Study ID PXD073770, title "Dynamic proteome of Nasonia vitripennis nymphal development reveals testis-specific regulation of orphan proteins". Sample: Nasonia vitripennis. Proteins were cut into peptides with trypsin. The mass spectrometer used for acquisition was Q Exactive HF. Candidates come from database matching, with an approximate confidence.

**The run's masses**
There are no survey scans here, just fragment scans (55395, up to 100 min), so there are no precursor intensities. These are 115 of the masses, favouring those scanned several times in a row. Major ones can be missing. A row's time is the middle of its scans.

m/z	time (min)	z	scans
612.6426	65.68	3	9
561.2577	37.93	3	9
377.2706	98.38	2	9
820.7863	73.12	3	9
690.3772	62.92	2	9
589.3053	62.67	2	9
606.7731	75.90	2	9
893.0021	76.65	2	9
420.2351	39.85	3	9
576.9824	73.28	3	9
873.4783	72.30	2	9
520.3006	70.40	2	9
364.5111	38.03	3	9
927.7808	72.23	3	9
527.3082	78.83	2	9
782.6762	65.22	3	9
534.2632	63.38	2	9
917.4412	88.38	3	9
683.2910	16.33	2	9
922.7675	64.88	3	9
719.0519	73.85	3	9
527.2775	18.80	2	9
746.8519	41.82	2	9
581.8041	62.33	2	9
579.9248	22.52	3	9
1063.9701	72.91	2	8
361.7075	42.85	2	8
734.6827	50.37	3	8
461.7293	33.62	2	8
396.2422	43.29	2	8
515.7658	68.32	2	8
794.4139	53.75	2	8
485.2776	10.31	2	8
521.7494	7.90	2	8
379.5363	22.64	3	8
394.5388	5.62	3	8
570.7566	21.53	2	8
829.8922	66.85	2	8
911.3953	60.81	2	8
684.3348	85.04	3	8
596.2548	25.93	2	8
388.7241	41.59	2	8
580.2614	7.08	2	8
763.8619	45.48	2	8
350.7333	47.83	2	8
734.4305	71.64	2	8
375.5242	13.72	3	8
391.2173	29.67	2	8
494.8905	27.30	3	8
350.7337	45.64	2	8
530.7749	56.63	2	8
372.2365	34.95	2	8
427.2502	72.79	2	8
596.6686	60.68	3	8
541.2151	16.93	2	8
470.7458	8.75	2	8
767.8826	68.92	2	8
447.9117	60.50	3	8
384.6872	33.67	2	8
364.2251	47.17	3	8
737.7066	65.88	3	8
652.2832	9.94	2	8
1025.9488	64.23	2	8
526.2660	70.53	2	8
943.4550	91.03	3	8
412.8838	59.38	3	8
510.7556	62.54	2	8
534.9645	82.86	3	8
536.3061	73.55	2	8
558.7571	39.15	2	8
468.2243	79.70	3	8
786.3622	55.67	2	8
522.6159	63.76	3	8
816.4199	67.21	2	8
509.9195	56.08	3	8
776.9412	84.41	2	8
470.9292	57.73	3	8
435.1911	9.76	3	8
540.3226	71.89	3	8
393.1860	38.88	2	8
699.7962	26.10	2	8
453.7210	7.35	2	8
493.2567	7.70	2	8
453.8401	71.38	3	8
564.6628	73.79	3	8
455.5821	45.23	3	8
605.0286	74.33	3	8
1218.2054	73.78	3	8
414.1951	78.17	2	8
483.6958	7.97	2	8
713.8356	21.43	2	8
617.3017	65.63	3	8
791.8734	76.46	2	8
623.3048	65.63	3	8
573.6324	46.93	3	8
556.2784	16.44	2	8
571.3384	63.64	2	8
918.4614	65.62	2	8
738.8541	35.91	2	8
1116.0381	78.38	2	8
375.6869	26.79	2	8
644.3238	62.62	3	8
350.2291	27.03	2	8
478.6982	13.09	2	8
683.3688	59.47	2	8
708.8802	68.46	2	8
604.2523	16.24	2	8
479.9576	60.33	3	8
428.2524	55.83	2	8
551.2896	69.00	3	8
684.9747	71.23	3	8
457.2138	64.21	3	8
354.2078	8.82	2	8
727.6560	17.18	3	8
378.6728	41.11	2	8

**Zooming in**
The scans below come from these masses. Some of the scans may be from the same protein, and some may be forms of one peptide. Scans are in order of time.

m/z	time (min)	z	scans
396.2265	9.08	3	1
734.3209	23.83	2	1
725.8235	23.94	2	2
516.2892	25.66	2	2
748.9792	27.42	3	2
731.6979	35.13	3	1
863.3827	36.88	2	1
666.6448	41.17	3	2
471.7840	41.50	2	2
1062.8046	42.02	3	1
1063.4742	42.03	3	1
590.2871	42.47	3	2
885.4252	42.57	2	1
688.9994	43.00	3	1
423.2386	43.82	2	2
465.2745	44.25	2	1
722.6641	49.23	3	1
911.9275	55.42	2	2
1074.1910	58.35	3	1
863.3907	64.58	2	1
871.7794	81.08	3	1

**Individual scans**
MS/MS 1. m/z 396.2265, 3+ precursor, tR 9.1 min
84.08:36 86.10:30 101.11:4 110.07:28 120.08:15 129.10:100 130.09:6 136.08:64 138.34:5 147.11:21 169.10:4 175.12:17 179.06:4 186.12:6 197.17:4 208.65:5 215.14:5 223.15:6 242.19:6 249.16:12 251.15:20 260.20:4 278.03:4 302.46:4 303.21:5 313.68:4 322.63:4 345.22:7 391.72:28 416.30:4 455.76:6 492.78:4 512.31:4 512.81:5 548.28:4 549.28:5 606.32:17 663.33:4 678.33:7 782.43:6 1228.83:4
Peak identities: 175.12: y1 +R, 303.21: y2 +K, 416.30: y3 +L, 208.65: y3++, 782.43: y6 +HND, 391.72: y6++, 455.76: y7++ +K, 512.31: y8++ +L, 249.16: a2, 84.08: imm K-NH3, 86.10: imm L/I, 101.11: imm K, 110.07: imm H, 136.08: imm Y, 512.81: y8++ isotope
Match: YLKHNDLKR, near certain, 99%
Source protein: Uncharacterized protein (A0A7M7H8W7)

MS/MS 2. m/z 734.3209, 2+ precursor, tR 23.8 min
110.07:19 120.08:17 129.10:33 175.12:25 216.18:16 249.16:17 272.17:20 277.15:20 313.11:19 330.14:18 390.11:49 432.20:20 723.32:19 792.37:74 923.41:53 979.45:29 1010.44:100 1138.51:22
Peak identities: 175.12: y1 +R, 792.37: y6, 923.41: y7 +M, 1010.44: y8 +S, 330.14: b3 +SNQ, 313.11: b3-NH3
Match: SNQQSMC(cam)ETNLR, very likely, 90%
Source protein: Uncharacterized protein (A0A7M7H8W7)

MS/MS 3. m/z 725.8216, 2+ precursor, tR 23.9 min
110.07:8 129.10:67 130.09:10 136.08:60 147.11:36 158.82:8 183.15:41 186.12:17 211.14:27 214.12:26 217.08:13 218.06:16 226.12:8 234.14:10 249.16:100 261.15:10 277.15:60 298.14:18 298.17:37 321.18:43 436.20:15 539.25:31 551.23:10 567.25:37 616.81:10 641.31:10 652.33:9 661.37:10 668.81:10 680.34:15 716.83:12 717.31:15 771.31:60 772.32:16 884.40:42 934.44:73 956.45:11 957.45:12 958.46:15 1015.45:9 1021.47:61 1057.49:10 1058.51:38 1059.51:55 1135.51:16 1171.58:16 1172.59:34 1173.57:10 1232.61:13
Peak identities: 147.11: y1 +K, 234.14: y2 +S, 321.18: y3 +S, 436.20: y4 +D, 551.23: y5 +D, 771.31: y7 +GY, 884.40: y8 +I, 1021.47: y9 +H, 1135.51: y10 +N, 217.08: b2 +DT, 567.25: b5 +VNH, 680.34: b6 +I, 1015.45: b9 +GYD, 129.10: y1-H2O, 130.09: y1-NH3, 298.14: b3-H2O, 539.25: a5, 716.83: precursor-H2O++, 717.31: precursor-NH3++, 110.07: imm H, 136.08: imm Y
Match: DTVNHIGYDDSSK, very likely, 90%
Source protein: S-adenosylmethionine synthase (A0A7M7QZW7)

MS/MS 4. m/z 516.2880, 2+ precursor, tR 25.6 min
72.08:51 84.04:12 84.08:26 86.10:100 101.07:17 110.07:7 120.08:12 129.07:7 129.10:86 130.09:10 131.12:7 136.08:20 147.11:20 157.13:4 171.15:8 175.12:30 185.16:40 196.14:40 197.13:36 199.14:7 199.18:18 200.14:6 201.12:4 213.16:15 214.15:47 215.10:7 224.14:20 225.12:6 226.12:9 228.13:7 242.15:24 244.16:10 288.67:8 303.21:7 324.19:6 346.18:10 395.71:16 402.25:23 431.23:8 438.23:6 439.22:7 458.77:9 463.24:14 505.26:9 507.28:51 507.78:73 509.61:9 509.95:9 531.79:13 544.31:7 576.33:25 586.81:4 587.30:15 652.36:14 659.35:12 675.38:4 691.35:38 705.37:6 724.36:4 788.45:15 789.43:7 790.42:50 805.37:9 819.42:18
Peak identities: 175.12: y1 +R, 303.21: y2 +K, 463.24: y3 +C(cam), 576.33: y4 +L, 288.67: y4++, 691.35: y5 +D, 346.18: y5++, 790.42: y6 +V, 395.71: y6++, 242.15: b2 +QI, 224.14: b2-H2O, 225.12: b2-NH3, 324.19: b3-NH3, 438.23: b4-H2O, 439.22: b4-NH3, 101.07: a1, 214.15: a2, 507.28: precursor-H2O++, 507.78: precursor-NH3++, 185.16: int IV-CO, 213.16: int IV, 215.10: int VD, 72.08: imm V, 84.04: imm Q-NH3, 84.08: imm K-NH3, 86.10: imm L/I
Match: QIVDLC(cam)KR, near certain, 99%
Source protein: Uncharacterized protein (A0A7M7H8W7)

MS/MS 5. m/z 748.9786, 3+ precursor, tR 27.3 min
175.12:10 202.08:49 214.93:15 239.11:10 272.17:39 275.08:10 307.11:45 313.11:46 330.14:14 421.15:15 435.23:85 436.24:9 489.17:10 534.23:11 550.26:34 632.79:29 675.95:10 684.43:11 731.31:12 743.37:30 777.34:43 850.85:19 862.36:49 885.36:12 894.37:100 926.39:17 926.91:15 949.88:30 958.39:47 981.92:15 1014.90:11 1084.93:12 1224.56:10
Peak identities: 175.12: y1 +R, 272.17: y2 +P, 435.23: y3 +Y, 550.26: y4 +D, 632.79: y10++, 777.34: y12++ +C(cam)E, 850.85: y13++ +M(ox), 894.37: y14++ +S, 958.39: y15++ +Q, 202.08: b2 +SN, 330.14: b3 +Q, 862.36: y14-CH4SO++, 885.36: y14-H2O++, 949.88: y15-NH3++, 313.11: b3-NH3
Match: SNQQSM(ox)C(cam)ETNLRDDDYPR, near certain, 99%
Source protein: Uncharacterized protein (A0A7M7H8W7)

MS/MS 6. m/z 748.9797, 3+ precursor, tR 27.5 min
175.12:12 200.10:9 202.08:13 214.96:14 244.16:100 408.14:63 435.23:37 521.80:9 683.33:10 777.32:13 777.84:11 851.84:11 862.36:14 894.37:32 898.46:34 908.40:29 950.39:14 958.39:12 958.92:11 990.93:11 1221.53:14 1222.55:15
Same precursor as scan 5 and at about the same time. The peaks in common include scan 5's b2, y1, y3, y14++ and y15++.
Peak identities: 175.12: y1 +R, 435.23: y3 +YP, 894.37: y14++, 958.39: y15++ +Q, 202.08: b2 +SN, 862.36: y14-CH4SO++
Match: SNQQSM(ox)C(cam)ETNLRDDDYPR, very likely, 90%
Source protein: Uncharacterized protein (A0A7M7H8W7)

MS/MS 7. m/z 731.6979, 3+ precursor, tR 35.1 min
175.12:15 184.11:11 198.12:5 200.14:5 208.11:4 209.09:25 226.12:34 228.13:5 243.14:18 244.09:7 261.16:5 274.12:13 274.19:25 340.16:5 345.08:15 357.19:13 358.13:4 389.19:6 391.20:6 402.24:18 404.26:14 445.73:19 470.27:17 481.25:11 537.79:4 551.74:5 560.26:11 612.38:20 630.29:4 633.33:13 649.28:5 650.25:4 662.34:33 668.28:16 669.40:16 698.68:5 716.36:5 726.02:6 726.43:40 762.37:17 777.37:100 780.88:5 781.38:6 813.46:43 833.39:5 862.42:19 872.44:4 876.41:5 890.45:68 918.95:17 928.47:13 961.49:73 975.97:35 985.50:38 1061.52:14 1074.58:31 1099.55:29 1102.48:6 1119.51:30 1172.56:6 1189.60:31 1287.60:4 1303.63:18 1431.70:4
Peak identities: 404.26: y3 +TRK, 662.34: y5 +EE, 777.37: y6 +D, 389.19: y6++, 890.45: y7 +I, 445.73: y7++, 961.49: y8 +A, 481.25: y8++, 1074.58: y9 +L, 537.79: y9++, 1189.60: y10 +D, 1431.70: y12 +NQ, 716.36: y12++, 780.88: y13++ +E, 862.42: y14++ +Y, 918.95: y15++ +L, 975.97: y16++ +N, 243.14: b2 +NK, 357.19: b3 +N, 470.27: b4 +L, 633.33: b5 +Y, 762.37: b6 +E, 876.41: b7 +N, 1119.51: b9 +QD, 560.26: b9++, 1303.63: b11 +LA, 872.44: y7-H2O, 1172.56: y10-NH3, 226.12: b2-NH3, 340.16: b3-NH3, 1102.48: b9-NH3, 551.74: b9-NH3++, 726.02: precursor-NH3+++, 200.14: int NL-CO, 228.13: int NL, 244.09: int EN, 358.13: int NQD, 391.20: int NLY, 781.38: y13++ isotope
Match: NKNLYENQDLAIDEETRK, near certain, 99%
Source protein: Uncharacterized protein (A0A7M7H8W7)

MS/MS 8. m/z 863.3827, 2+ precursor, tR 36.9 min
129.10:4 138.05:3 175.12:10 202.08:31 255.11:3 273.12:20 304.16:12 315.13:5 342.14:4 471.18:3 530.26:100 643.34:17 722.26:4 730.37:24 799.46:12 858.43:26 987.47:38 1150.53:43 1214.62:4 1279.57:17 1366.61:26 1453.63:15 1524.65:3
Peak identities: 175.12: y1 +R, 304.16: y2 +E, 530.26: y4 +PE, 643.34: y5 +L, 730.37: y6 +S, 858.43: y7 +Q, 987.47: y8 +E, 1150.53: y9 +Y, 1279.57: y10 +E, 1366.61: y11 +S, 1453.63: y12 +S, 202.08: b2 +SN, 273.12: b3 +A, 255.11: b3-H2O, 342.14: b4-H2O, 722.26: b7-NH3
Match: SNASSEYEQSLPEER, near certain, 99%
Source protein: Uncharacterized protein (A0A7M7H8W7)

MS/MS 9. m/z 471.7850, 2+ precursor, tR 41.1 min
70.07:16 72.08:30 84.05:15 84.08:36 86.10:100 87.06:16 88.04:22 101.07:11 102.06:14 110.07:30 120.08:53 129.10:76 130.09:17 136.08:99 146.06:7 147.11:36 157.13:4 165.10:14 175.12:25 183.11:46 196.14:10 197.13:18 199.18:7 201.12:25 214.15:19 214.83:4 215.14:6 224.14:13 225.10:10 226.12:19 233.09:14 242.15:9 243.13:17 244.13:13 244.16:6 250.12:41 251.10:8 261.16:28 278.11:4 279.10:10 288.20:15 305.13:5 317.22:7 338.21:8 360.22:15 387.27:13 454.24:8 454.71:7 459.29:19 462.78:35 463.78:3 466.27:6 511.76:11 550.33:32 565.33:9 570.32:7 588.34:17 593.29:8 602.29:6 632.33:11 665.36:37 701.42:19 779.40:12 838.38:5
Peak identities: 147.11: y1 +K, 261.16: y2 +N, 360.22: y3 +V, 459.29: y4 +V, 588.34: y5 +E, 701.42: y6 +L, 242.15: b2 +QL, 129.10: y1-H2O, 130.09: y1-NH3, 244.13: y2-NH3, 570.32: y5-H2O, 224.14: b2-H2O, 338.21: b3-NH3, 466.27: b4-H2O, 565.33: b5-H2O, 101.07: a1, 214.15: a2, 462.78: precursor-H2O++, 72.08: imm V, 84.05: imm E-H2O, 84.08: imm K-NH3, 86.10: imm L/I, 87.06: imm N, 102.06: imm E
Match: QLLEVVNK, near certain, 99%
Source protein: S-adenosylmethionine synthase (A0A7M7QZW7)

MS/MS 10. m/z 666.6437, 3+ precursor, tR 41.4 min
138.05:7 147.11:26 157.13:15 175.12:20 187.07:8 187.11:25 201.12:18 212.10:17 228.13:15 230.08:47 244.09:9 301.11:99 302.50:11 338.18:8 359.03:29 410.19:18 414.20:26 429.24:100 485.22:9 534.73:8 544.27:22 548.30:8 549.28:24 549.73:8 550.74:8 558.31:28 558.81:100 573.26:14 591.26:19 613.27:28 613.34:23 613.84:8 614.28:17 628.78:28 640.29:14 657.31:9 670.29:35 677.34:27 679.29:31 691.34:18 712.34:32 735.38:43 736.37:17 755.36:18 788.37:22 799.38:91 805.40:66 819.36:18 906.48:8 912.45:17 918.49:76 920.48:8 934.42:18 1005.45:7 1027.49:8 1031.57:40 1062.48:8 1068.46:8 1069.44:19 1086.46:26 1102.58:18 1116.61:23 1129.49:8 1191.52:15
Peak identities: 175.12: y1 +R, 338.18: y2 +Y, 485.22: y3 +M(ox), 613.27: y4 +Q, 712.34: y5 +V, 799.38: y6 +S, 912.45: y7 +I, 1027.49: y8 +D, 657.31: b6, 1086.46: b11, 549.28: y4-CH4SO, 735.38: y6-CH4SO, 640.29: b6-NH3, 1068.46: b11-H2O, 1069.44: b11-NH3, 534.73: b11-H2O++
Match: QKDADVAGDADISVQM(ox)YR, near certain, 99%
Source protein: Uncharacterized protein (A0A7M7H8W7)

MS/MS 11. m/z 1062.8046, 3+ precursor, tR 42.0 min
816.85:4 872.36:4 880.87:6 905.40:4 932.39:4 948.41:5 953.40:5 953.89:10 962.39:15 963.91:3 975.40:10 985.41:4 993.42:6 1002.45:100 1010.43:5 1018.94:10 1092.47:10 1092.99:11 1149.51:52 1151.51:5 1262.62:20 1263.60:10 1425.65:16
Peak identities: 905.40: y7, 1002.45: y8 +P, 1149.51: y9 +F, 1262.62: y10 +L, 1425.65: y11 +Y, 993.42: b8, 816.85: b14++, 880.87: b15++ +Q, 962.39: b16++ +Y, 1018.94: b17++ +L, 1092.47: b18++ +F, 985.41: y8-NH3, 975.40: b8-H2O, 872.36: b15-NH3++, 953.40: b16-H2O++, 953.89: b16-NH3++, 1010.43: b17-NH3++
Match: EC(cam)HNITHTPQENNGQYLFPSEQEEQR isolated at M+1, very likely, 90%
Source protein: Uncharacterized protein (A0A7M7H8W7)

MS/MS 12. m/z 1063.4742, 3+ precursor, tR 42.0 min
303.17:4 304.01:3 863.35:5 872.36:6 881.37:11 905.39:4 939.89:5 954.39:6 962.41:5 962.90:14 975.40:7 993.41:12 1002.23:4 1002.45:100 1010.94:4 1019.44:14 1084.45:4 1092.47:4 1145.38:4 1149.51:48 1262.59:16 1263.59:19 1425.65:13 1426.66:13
Peak identities: 303.17: y2 +QR, 905.39: y7, 1002.45: y8 +P, 1149.51: y9 +F, 1262.59: y10 +L, 1425.65: y11 +Y, 993.41: b8, 881.37: b15++, 962.90: b16++ +Y, 1019.44: b17++ +L, 975.40: b8-H2O, 872.36: b15-H2O++, 954.39: b16-NH3++, 1010.94: b17-NH3++, 1084.45: b18-NH3++, 1263.59: y10 isotope, 1426.66: y11 isotope
Match: EC(cam)HNITHTPQENN(deam)GQYLFPSEQEEQR isolated at M+2, toss-up, 45%; or EC(cam)HNITHTPQENNGQYLFPSEQEEQR isolated at M+3, long shot, 35%; or EC(cam)HNITHTPQEN(deam)NGQYLFPSEQEEQR isolated at M+2, long shot, 10%
Either deamidation, or the instrument picked a heavier isotope.
Source protein: Uncharacterized protein (A0A7M7H8W7)

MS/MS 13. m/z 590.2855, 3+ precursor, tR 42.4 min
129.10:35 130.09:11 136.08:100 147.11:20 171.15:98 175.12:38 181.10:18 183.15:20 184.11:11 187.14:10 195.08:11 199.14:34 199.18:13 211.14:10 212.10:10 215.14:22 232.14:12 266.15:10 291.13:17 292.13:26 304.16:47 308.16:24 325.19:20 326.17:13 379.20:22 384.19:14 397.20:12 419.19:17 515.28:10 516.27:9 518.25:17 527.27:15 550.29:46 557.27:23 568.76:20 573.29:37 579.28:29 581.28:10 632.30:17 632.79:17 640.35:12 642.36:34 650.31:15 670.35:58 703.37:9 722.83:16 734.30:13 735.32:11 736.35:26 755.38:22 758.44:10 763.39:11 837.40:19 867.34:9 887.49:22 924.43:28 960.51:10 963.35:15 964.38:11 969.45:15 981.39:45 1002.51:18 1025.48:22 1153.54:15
Peak identities: 175.12: y1 +R, 232.14: y2 +G, 379.20: y3 +F, 516.27: y4 +H, 573.29: y5 +G, 736.35: y6 +Y, 837.40: y7 +T, 924.43: y8 +S, 1025.48: y9 +T, 1153.54: y10 +Q, 722.83: y12++ +YQ, 212.10: b2 +NP, 325.19: b3 +I, 568.76: y10-NH3++, 632.30: y11-H2O++, 632.79: y11-NH3++, 195.08: b2-NH3, 308.16: b3-NH3, 184.11: a2, 136.08: imm Y
Match: NPIYQQTSTYGHFGR, near certain, 99%
Source protein: S-adenosylmethionine synthase (A0A7M7QZW7)

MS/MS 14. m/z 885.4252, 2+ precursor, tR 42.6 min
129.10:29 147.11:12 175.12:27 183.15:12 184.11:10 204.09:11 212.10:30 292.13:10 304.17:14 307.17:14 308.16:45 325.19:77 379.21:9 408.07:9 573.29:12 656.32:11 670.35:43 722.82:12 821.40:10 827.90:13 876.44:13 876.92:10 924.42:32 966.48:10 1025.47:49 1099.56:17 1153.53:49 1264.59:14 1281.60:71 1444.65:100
Peak identities: 175.12: y1 +R, 379.21: y3 +FG, 573.29: y5 +GH, 924.42: y8 +STY, 1025.47: y9 +T, 1153.53: y10 +Q, 1281.60: y11 +Q, 1444.65: y12 +Y, 722.82: y12++, 827.90: y14++ +PI, 212.10: b2 +NP, 325.19: b3 +I, 1264.59: y11-NH3, 307.17: b3-H2O, 308.16: b3-NH3, 184.11: a2
Match: NPIYQQTSTYGHFGR isolated at M+1, near certain, 99%
Source protein: S-adenosylmethionine synthase (A0A7M7QZW7)

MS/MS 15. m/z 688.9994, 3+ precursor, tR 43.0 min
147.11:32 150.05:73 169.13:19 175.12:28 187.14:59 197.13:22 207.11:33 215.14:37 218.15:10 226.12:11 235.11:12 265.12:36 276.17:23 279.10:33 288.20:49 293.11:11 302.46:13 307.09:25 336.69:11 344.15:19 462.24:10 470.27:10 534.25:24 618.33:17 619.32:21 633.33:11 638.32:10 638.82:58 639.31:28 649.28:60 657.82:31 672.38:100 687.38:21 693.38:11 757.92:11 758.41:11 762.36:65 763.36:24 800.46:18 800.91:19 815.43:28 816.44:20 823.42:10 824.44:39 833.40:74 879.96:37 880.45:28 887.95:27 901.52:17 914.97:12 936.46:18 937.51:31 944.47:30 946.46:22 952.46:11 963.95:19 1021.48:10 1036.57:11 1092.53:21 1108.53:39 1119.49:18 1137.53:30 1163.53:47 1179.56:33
Relative to scan 7, the neutral mass is about 128.10 Da lighter. Recurring here: scan 7's b4, b5 and b9. Shifted by that mass: scan 7's y3 to 276.17 (y2 here), y5 to 534.25 (y4 here), y6 to 649.28 (y5 here), y7 to 762.36 (y6 here), y8 to 833.40 (y7 here).
Peak identities: 175.12: y1 +R, 276.17: y2 +T, 534.25: y4 +EE, 649.28: y5 +D, 762.36: y6 +I, 833.40: y7 +A, 470.27: b4, 633.33: b5 +Y, 1119.49: b9, 226.12: b2-NH3
Match: NKNLYENQDLAIDEETR, near certain, 99%
Source protein: Uncharacterized protein (A0A7M7H8W7)

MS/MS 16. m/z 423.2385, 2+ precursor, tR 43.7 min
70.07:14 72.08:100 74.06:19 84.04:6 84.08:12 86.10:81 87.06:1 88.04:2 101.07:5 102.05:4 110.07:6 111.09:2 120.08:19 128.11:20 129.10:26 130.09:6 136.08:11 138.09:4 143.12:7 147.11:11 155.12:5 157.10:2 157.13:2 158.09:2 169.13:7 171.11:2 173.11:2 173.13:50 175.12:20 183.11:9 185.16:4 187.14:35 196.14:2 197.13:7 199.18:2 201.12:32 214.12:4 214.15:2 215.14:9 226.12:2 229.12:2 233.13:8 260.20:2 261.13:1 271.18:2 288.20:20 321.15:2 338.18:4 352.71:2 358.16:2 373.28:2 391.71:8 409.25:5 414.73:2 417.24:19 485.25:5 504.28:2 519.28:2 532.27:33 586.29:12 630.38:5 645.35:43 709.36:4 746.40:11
Peak identities: 175.12: y1 +R, 288.20: y2 +L, 417.24: y3 +E, 532.27: y4 +D, 645.35: y5 +L, 746.40: y6 +T, 201.12: b2 +VT, 158.09: y1-NH3, 271.18: y2-NH3, 183.11: b2-H2O, 173.13: a2, 187.14: int TL-CO, 197.13: int TL-H2O, 215.14: int TL, 229.12: int LD, 358.16: int LDE, 72.08: imm V, 74.06: imm T, 84.04: imm E-H2O, 86.10: imm L/I, 88.04: imm D, 102.05: imm E
Match: VTLDELR, near certain, 99%
Source protein: S-adenosylmethionine synthase (A0A7M7QZW7)

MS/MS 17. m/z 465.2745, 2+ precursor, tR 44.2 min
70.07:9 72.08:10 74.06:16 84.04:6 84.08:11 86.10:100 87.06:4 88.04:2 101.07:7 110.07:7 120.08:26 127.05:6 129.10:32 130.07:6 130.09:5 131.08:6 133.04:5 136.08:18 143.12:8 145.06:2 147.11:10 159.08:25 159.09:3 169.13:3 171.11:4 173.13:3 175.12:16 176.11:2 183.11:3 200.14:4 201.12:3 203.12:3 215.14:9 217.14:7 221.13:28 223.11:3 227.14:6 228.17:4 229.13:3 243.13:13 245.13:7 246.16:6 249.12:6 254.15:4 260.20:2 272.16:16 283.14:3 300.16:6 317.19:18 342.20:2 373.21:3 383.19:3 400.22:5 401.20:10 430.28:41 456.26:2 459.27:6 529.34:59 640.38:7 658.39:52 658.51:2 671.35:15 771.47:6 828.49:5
Peak identities: 175.12: y1 +R, 246.16: y2 +A, 317.19: y3 +A, 430.28: y4 +I, 529.34: y5 +V, 658.39: y6 +E, 771.47: y7 +L, 828.49: y8 +G, 159.08: b2 +TG, 272.16: b3 +L, 401.20: b4 +E, 229.13: y2-NH3, 640.38: y6-H2O, 254.15: b3-H2O, 383.19: b4-H2O, 74.06: a1, 131.08: a2, 373.21: a4, 143.12: int GL-CO, 171.11: int GL, 215.14: int LE-CO, 243.13: int LE, 300.16: int GLE, 342.20: int LEV, 72.08: imm V, 84.04: imm E-H2O, 86.10: imm L/I
Match: TGLEVIAAR, near certain, 99%
Source protein: Uncharacterized protein (A0A7M7H8W7)

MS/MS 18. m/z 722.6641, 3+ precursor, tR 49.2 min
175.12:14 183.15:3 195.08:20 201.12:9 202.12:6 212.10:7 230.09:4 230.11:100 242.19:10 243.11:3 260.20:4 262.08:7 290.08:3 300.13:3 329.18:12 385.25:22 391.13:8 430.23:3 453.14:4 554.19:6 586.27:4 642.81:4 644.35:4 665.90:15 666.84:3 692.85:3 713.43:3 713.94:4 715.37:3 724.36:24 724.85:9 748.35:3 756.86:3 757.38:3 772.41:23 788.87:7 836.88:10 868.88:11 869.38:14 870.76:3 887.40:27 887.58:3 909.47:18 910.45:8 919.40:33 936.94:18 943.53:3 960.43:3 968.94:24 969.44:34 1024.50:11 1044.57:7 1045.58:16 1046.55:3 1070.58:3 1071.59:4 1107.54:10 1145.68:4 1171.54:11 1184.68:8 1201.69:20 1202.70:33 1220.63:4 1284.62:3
Peak identities: 175.12: y1 +R, 385.25: y3 +PI, 644.35: y5 +C(cam)V, 772.41: y7 +GA, 909.47: y8 +H, 1024.50: y9 +D, 1171.54: y10 +M(ox), 586.27: y10++, 1284.62: y11 +I, 642.81: y11++, 788.87: y13++ +EY, 868.88: y14++ +C(cam), 919.40: y15++ +T, 968.94: y16++ +V, 230.11: b2 +TQ, 329.18: b3 +V, 430.23: b4 +T, 756.86: y13-CH4SO++, 836.88: y14-CH4SO++, 887.40: y15-CH4SO++, 936.94: y16-CH4SO++, 960.43: y16-NH3++, 212.10: b2-H2O, 202.12: a2, 201.12: int VT, 262.08: int TC(cam), 290.08: int C(cam)E, 391.13: int TC(cam)E, 453.14: int C(cam)EY, 554.19: int TC(cam)EY, 869.38: y14++ isotope, 969.44: y16++ isotope
Match: TQVTC(cam)EYIM(ox)DHGAC(cam)VPIR, near certain, 99%
Source protein: S-adenosylmethionine synthase (A0A7M7QZW7)

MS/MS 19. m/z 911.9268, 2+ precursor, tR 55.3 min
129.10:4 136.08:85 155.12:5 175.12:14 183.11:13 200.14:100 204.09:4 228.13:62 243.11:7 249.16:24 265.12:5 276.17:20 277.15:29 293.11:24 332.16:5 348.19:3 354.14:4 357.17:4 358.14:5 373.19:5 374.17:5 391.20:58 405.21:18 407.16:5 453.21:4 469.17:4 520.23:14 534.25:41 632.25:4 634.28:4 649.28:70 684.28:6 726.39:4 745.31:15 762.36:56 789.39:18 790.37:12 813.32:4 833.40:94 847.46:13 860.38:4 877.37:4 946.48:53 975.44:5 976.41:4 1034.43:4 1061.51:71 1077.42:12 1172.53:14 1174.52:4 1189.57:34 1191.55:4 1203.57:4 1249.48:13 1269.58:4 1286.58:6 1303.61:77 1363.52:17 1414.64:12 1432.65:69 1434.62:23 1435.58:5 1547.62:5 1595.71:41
Relative to scan 15, the neutral mass is about 242.14 Da lighter. Recurring here: scan 15's y1, y2, y4, y5, y6 and y7. Moved by the same mass: scan 15's b4 to 228.13 (b2 here), b5 to 391.20 (b3 here), b9 to 877.37 (b7 here).
Peak identities: 175.12: y1 +R, 276.17: y2 +T, 405.21: y3 +E, 534.25: y4 +E, 649.28: y5 +D, 762.36: y6 +I, 833.40: y7 +A, 946.48: y8 +L, 1189.57: y10 +QD, 1303.61: y11 +N, 1432.65: y12 +E, 1595.71: y13 +Y, 228.13: b2 +NL, 391.20: b3 +Y, 520.23: b4 +E, 634.28: b5 +N, 877.37: b7 +QD, 632.25: y5-NH3, 1172.53: y10-NH3, 1286.58: y11-NH3, 1414.64: y12-H2O, 373.19: b3-H2O, 374.17: b3-NH3, 745.31: b6-NH3, 200.14: a2, 243.11: int NQ, 265.12: int YE-CO, 293.11: int YE, 358.14: int NQD, 407.16: int YEN, 136.08: imm Y
Match: NLYENQDLAIDEETR, near certain, 99%
Source protein: Uncharacterized protein (A0A7M7H8W7)
Another precursor seems to contribute: YLLANGDTYEGEYC(cam)R/2 at m/z 912.40, with 277.15: b2, 684.28: y5, 813.32: y6, 1077.42: y8, 1249.48: y10, 1363.52: y11

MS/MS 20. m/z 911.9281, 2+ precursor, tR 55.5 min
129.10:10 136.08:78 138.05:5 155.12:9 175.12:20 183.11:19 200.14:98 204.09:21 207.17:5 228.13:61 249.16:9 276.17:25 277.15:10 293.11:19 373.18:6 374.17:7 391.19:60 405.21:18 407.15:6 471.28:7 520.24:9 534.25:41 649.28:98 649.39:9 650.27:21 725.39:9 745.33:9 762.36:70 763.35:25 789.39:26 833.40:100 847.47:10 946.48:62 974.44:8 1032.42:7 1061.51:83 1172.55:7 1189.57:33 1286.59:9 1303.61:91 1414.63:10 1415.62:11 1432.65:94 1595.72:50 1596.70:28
Same precursor as scan 19 and at about the same time. Recurring here: scan 19's y5, y6, y7, y8, y10, y11, y12 and y13.
Peak identities: 175.12: y1 +R, 276.17: y2 +T, 405.21: y3 +E, 534.25: y4 +E, 649.28: y5 +D, 762.36: y6 +I, 833.40: y7 +A, 946.48: y8 +L, 1189.57: y10 +QD, 1303.61: y11 +N, 1432.65: y12 +E, 1595.72: y13 +Y, 228.13: b2 +NL, 391.19: b3 +Y, 520.24: b4 +E, 1172.55: y10-NH3, 1286.59: y11-NH3, 1414.63: y12-H2O, 1415.62: y12-NH3, 373.18: b3-H2O, 374.17: b3-NH3, 200.14: a2, 249.16: int LY-CO, 277.15: int LY, 293.11: int YE, 136.08: imm Y
Match: NLYENQDLAIDEETR, near certain, 99%
Source protein: Uncharacterized protein (A0A7M7H8W7)

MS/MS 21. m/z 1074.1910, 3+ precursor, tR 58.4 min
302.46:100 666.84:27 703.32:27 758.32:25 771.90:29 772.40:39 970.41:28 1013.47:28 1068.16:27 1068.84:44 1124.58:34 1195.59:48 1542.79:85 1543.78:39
Peak identities: 1124.58: y10, 1195.59: y11 +A, 666.84: y12++ +H, 1542.79: y14 +PL, 771.90: y14++, 758.32: b6, 970.41: b8 +PD, 703.32: b12++, 1068.16: precursor-NH3+++, 772.40: y14++ isotope
Match: REEVDEPDHAQVNSAPLHADFTAPTAFVR isolated at M+1, likely, 80%; or REEVDEPDHAQVN(deam)SAPLHADFTAPTAFVR, long shot, 10%
Either deamidation, or the instrument picked a heavier isotope.
Source protein: Uncharacterized protein (A0A7M7H8W7)

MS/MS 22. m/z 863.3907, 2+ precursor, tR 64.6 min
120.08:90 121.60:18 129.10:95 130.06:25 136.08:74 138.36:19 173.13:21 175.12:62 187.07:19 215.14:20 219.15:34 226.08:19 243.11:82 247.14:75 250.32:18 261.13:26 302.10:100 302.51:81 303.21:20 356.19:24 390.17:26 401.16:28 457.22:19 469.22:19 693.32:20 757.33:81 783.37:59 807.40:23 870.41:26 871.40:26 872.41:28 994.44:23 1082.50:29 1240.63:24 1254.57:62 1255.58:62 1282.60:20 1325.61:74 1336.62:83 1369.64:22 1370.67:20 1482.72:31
Peak identities: 175.12: y1 +R, 469.22: y3 +MY, 783.37: y6 +SVQ, 1254.57: y11, 1325.61: y12 +A, 187.07: b2 +DA, 302.10: b3 +D, 401.16: b4 +V, 136.08: imm Y, 1255.58: y11 isotope
Match: DADVAGDADISVQMYR, very likely, 90%
Source protein: Uncharacterized protein (A0A7M7H8W7)

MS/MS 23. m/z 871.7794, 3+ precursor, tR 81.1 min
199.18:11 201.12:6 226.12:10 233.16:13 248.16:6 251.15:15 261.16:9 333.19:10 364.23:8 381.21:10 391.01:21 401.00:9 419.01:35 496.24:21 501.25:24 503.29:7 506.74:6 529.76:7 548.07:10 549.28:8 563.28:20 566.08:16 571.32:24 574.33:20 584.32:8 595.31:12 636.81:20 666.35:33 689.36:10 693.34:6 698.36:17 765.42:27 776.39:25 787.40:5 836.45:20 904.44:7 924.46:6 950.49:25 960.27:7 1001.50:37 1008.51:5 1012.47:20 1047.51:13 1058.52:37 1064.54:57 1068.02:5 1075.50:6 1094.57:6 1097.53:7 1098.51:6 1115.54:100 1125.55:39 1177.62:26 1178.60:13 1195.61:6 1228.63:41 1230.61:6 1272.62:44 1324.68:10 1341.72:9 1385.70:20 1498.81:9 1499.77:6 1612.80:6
Peak identities: 333.19: y3 +TGR, 503.29: y5 +GL, 574.33: y6 +A, 689.36: y7 +D, 776.39: y8 +S, 904.44: y9 +Q, 1001.50: y10 +P, 501.25: y10++, 1058.52: y11 +G, 529.76: y11++, 1115.54: y12 +G, 1228.63: y13 +I, 1341.72: y14 +I, 201.12: b2 +TV, 584.32: b5 +FHV, 698.36: b6 +N, 1012.47: b9 +PC(cam)G, 506.74: b9++, 1125.55: b10 +L, 563.28: b10++, 1272.62: b11 +F, 636.81: b11++, 1385.70: b12 +I, 693.34: b12++, 1498.81: b13 +I, 1612.80: b15 +GG, 1097.53: y12-H2O, 1098.51: y12-NH3, 549.28: y12-H2O++, 1324.68: y14-NH3, 1047.51: b20-NH3++, 226.12: int PQ, 233.16: int LF-CO, 261.16: int LF
Match: TVFHVNPC(cam)GLFIIGGPQSDAGLTGR, near certain, 99%
Source protein: S-adenosylmethionine synthase (A0A7M7QZW7)

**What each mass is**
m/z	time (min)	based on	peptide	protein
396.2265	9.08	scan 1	YLKHNDLKR	Uncharacterized protein (A0A7M7H8W7)
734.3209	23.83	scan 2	SNQQSMC(cam)ETNLR	Uncharacterized protein (A0A7M7H8W7)
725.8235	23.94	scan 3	DTVNHIGYDDSSK	S-adenosylmethionine synthase (A0A7M7QZW7)
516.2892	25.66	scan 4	QIVDLC(cam)KR	Uncharacterized protein (A0A7M7H8W7)
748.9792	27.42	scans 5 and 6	SNQQSM(ox)C(cam)ETNLRDDDYPR	Uncharacterized protein (A0A7M7H8W7)
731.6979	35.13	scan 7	NKNLYENQDLAIDEETRK	Uncharacterized protein (A0A7M7H8W7)
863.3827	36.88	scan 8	SNASSEYEQSLPEER	Uncharacterized protein (A0A7M7H8W7)
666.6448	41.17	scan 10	QKDADVAGDADISVQM(ox)YR	Uncharacterized protein (A0A7M7H8W7)
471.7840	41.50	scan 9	QLLEVVNK	S-adenosylmethionine synthase (A0A7M7QZW7)
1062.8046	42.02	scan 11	EC(cam)HNITHTPQENNGQYLFPSEQEEQR isolated at M+1	Uncharacterized protein (A0A7M7H8W7)
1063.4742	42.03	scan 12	EC(cam)HNITHTPQENN(deam)GQYLFPSEQEEQR isolated at M+2 (uncertain)	Uncharacterized protein (A0A7M7H8W7)
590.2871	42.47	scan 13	NPIYQQTSTYGHFGR	S-adenosylmethionine synthase (A0A7M7QZW7)
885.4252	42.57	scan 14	NPIYQQTSTYGHFGR isolated at M+1	S-adenosylmethionine synthase (A0A7M7QZW7)
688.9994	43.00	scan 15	NKNLYENQDLAIDEETR	Uncharacterized protein (A0A7M7H8W7)
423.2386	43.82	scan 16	VTLDELR	S-adenosylmethionine synthase (A0A7M7QZW7)
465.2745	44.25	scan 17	TGLEVIAAR	Uncharacterized protein (A0A7M7H8W7)
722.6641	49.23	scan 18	TQVTC(cam)EYIM(ox)DHGAC(cam)VPIR	S-adenosylmethionine synthase (A0A7M7QZW7)
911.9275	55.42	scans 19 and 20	NLYENQDLAIDEETR	Uncharacterized protein (A0A7M7H8W7)
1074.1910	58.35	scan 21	REEVDEPDHAQVNSAPLHADFTAPTAFVR isolated at M+1 (uncertain)	Uncharacterized protein (A0A7M7H8W7)
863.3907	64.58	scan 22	DADVAGDADISVQMYR	Uncharacterized protein (A0A7M7H8W7)
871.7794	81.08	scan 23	TVFHVNPC(cam)GLFIIGGPQSDAGLTGR	S-adenosylmethionine synthase (A0A7M7QZW7)

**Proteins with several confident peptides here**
- Scans 1, 2, 4, 5, 6, 7, 8, 10, 11, 12, 15, 17, 19, 20, 21 and 22: 13 peptides of Uncharacterized protein (A0A7M7H8W7). These scans cover residues 234-277, 320-363, 389-423 and 451-477 of its 581 residues.
- Scans 3, 9, 13, 14, 16, 18 and 23: 6 peptides of S-adenosylmethionine synthase (A0A7M7QZW7). These scans cover residues 93-105, 191-208, 222-228, 249-273, 353-360 and 377-391 of its 405 residues.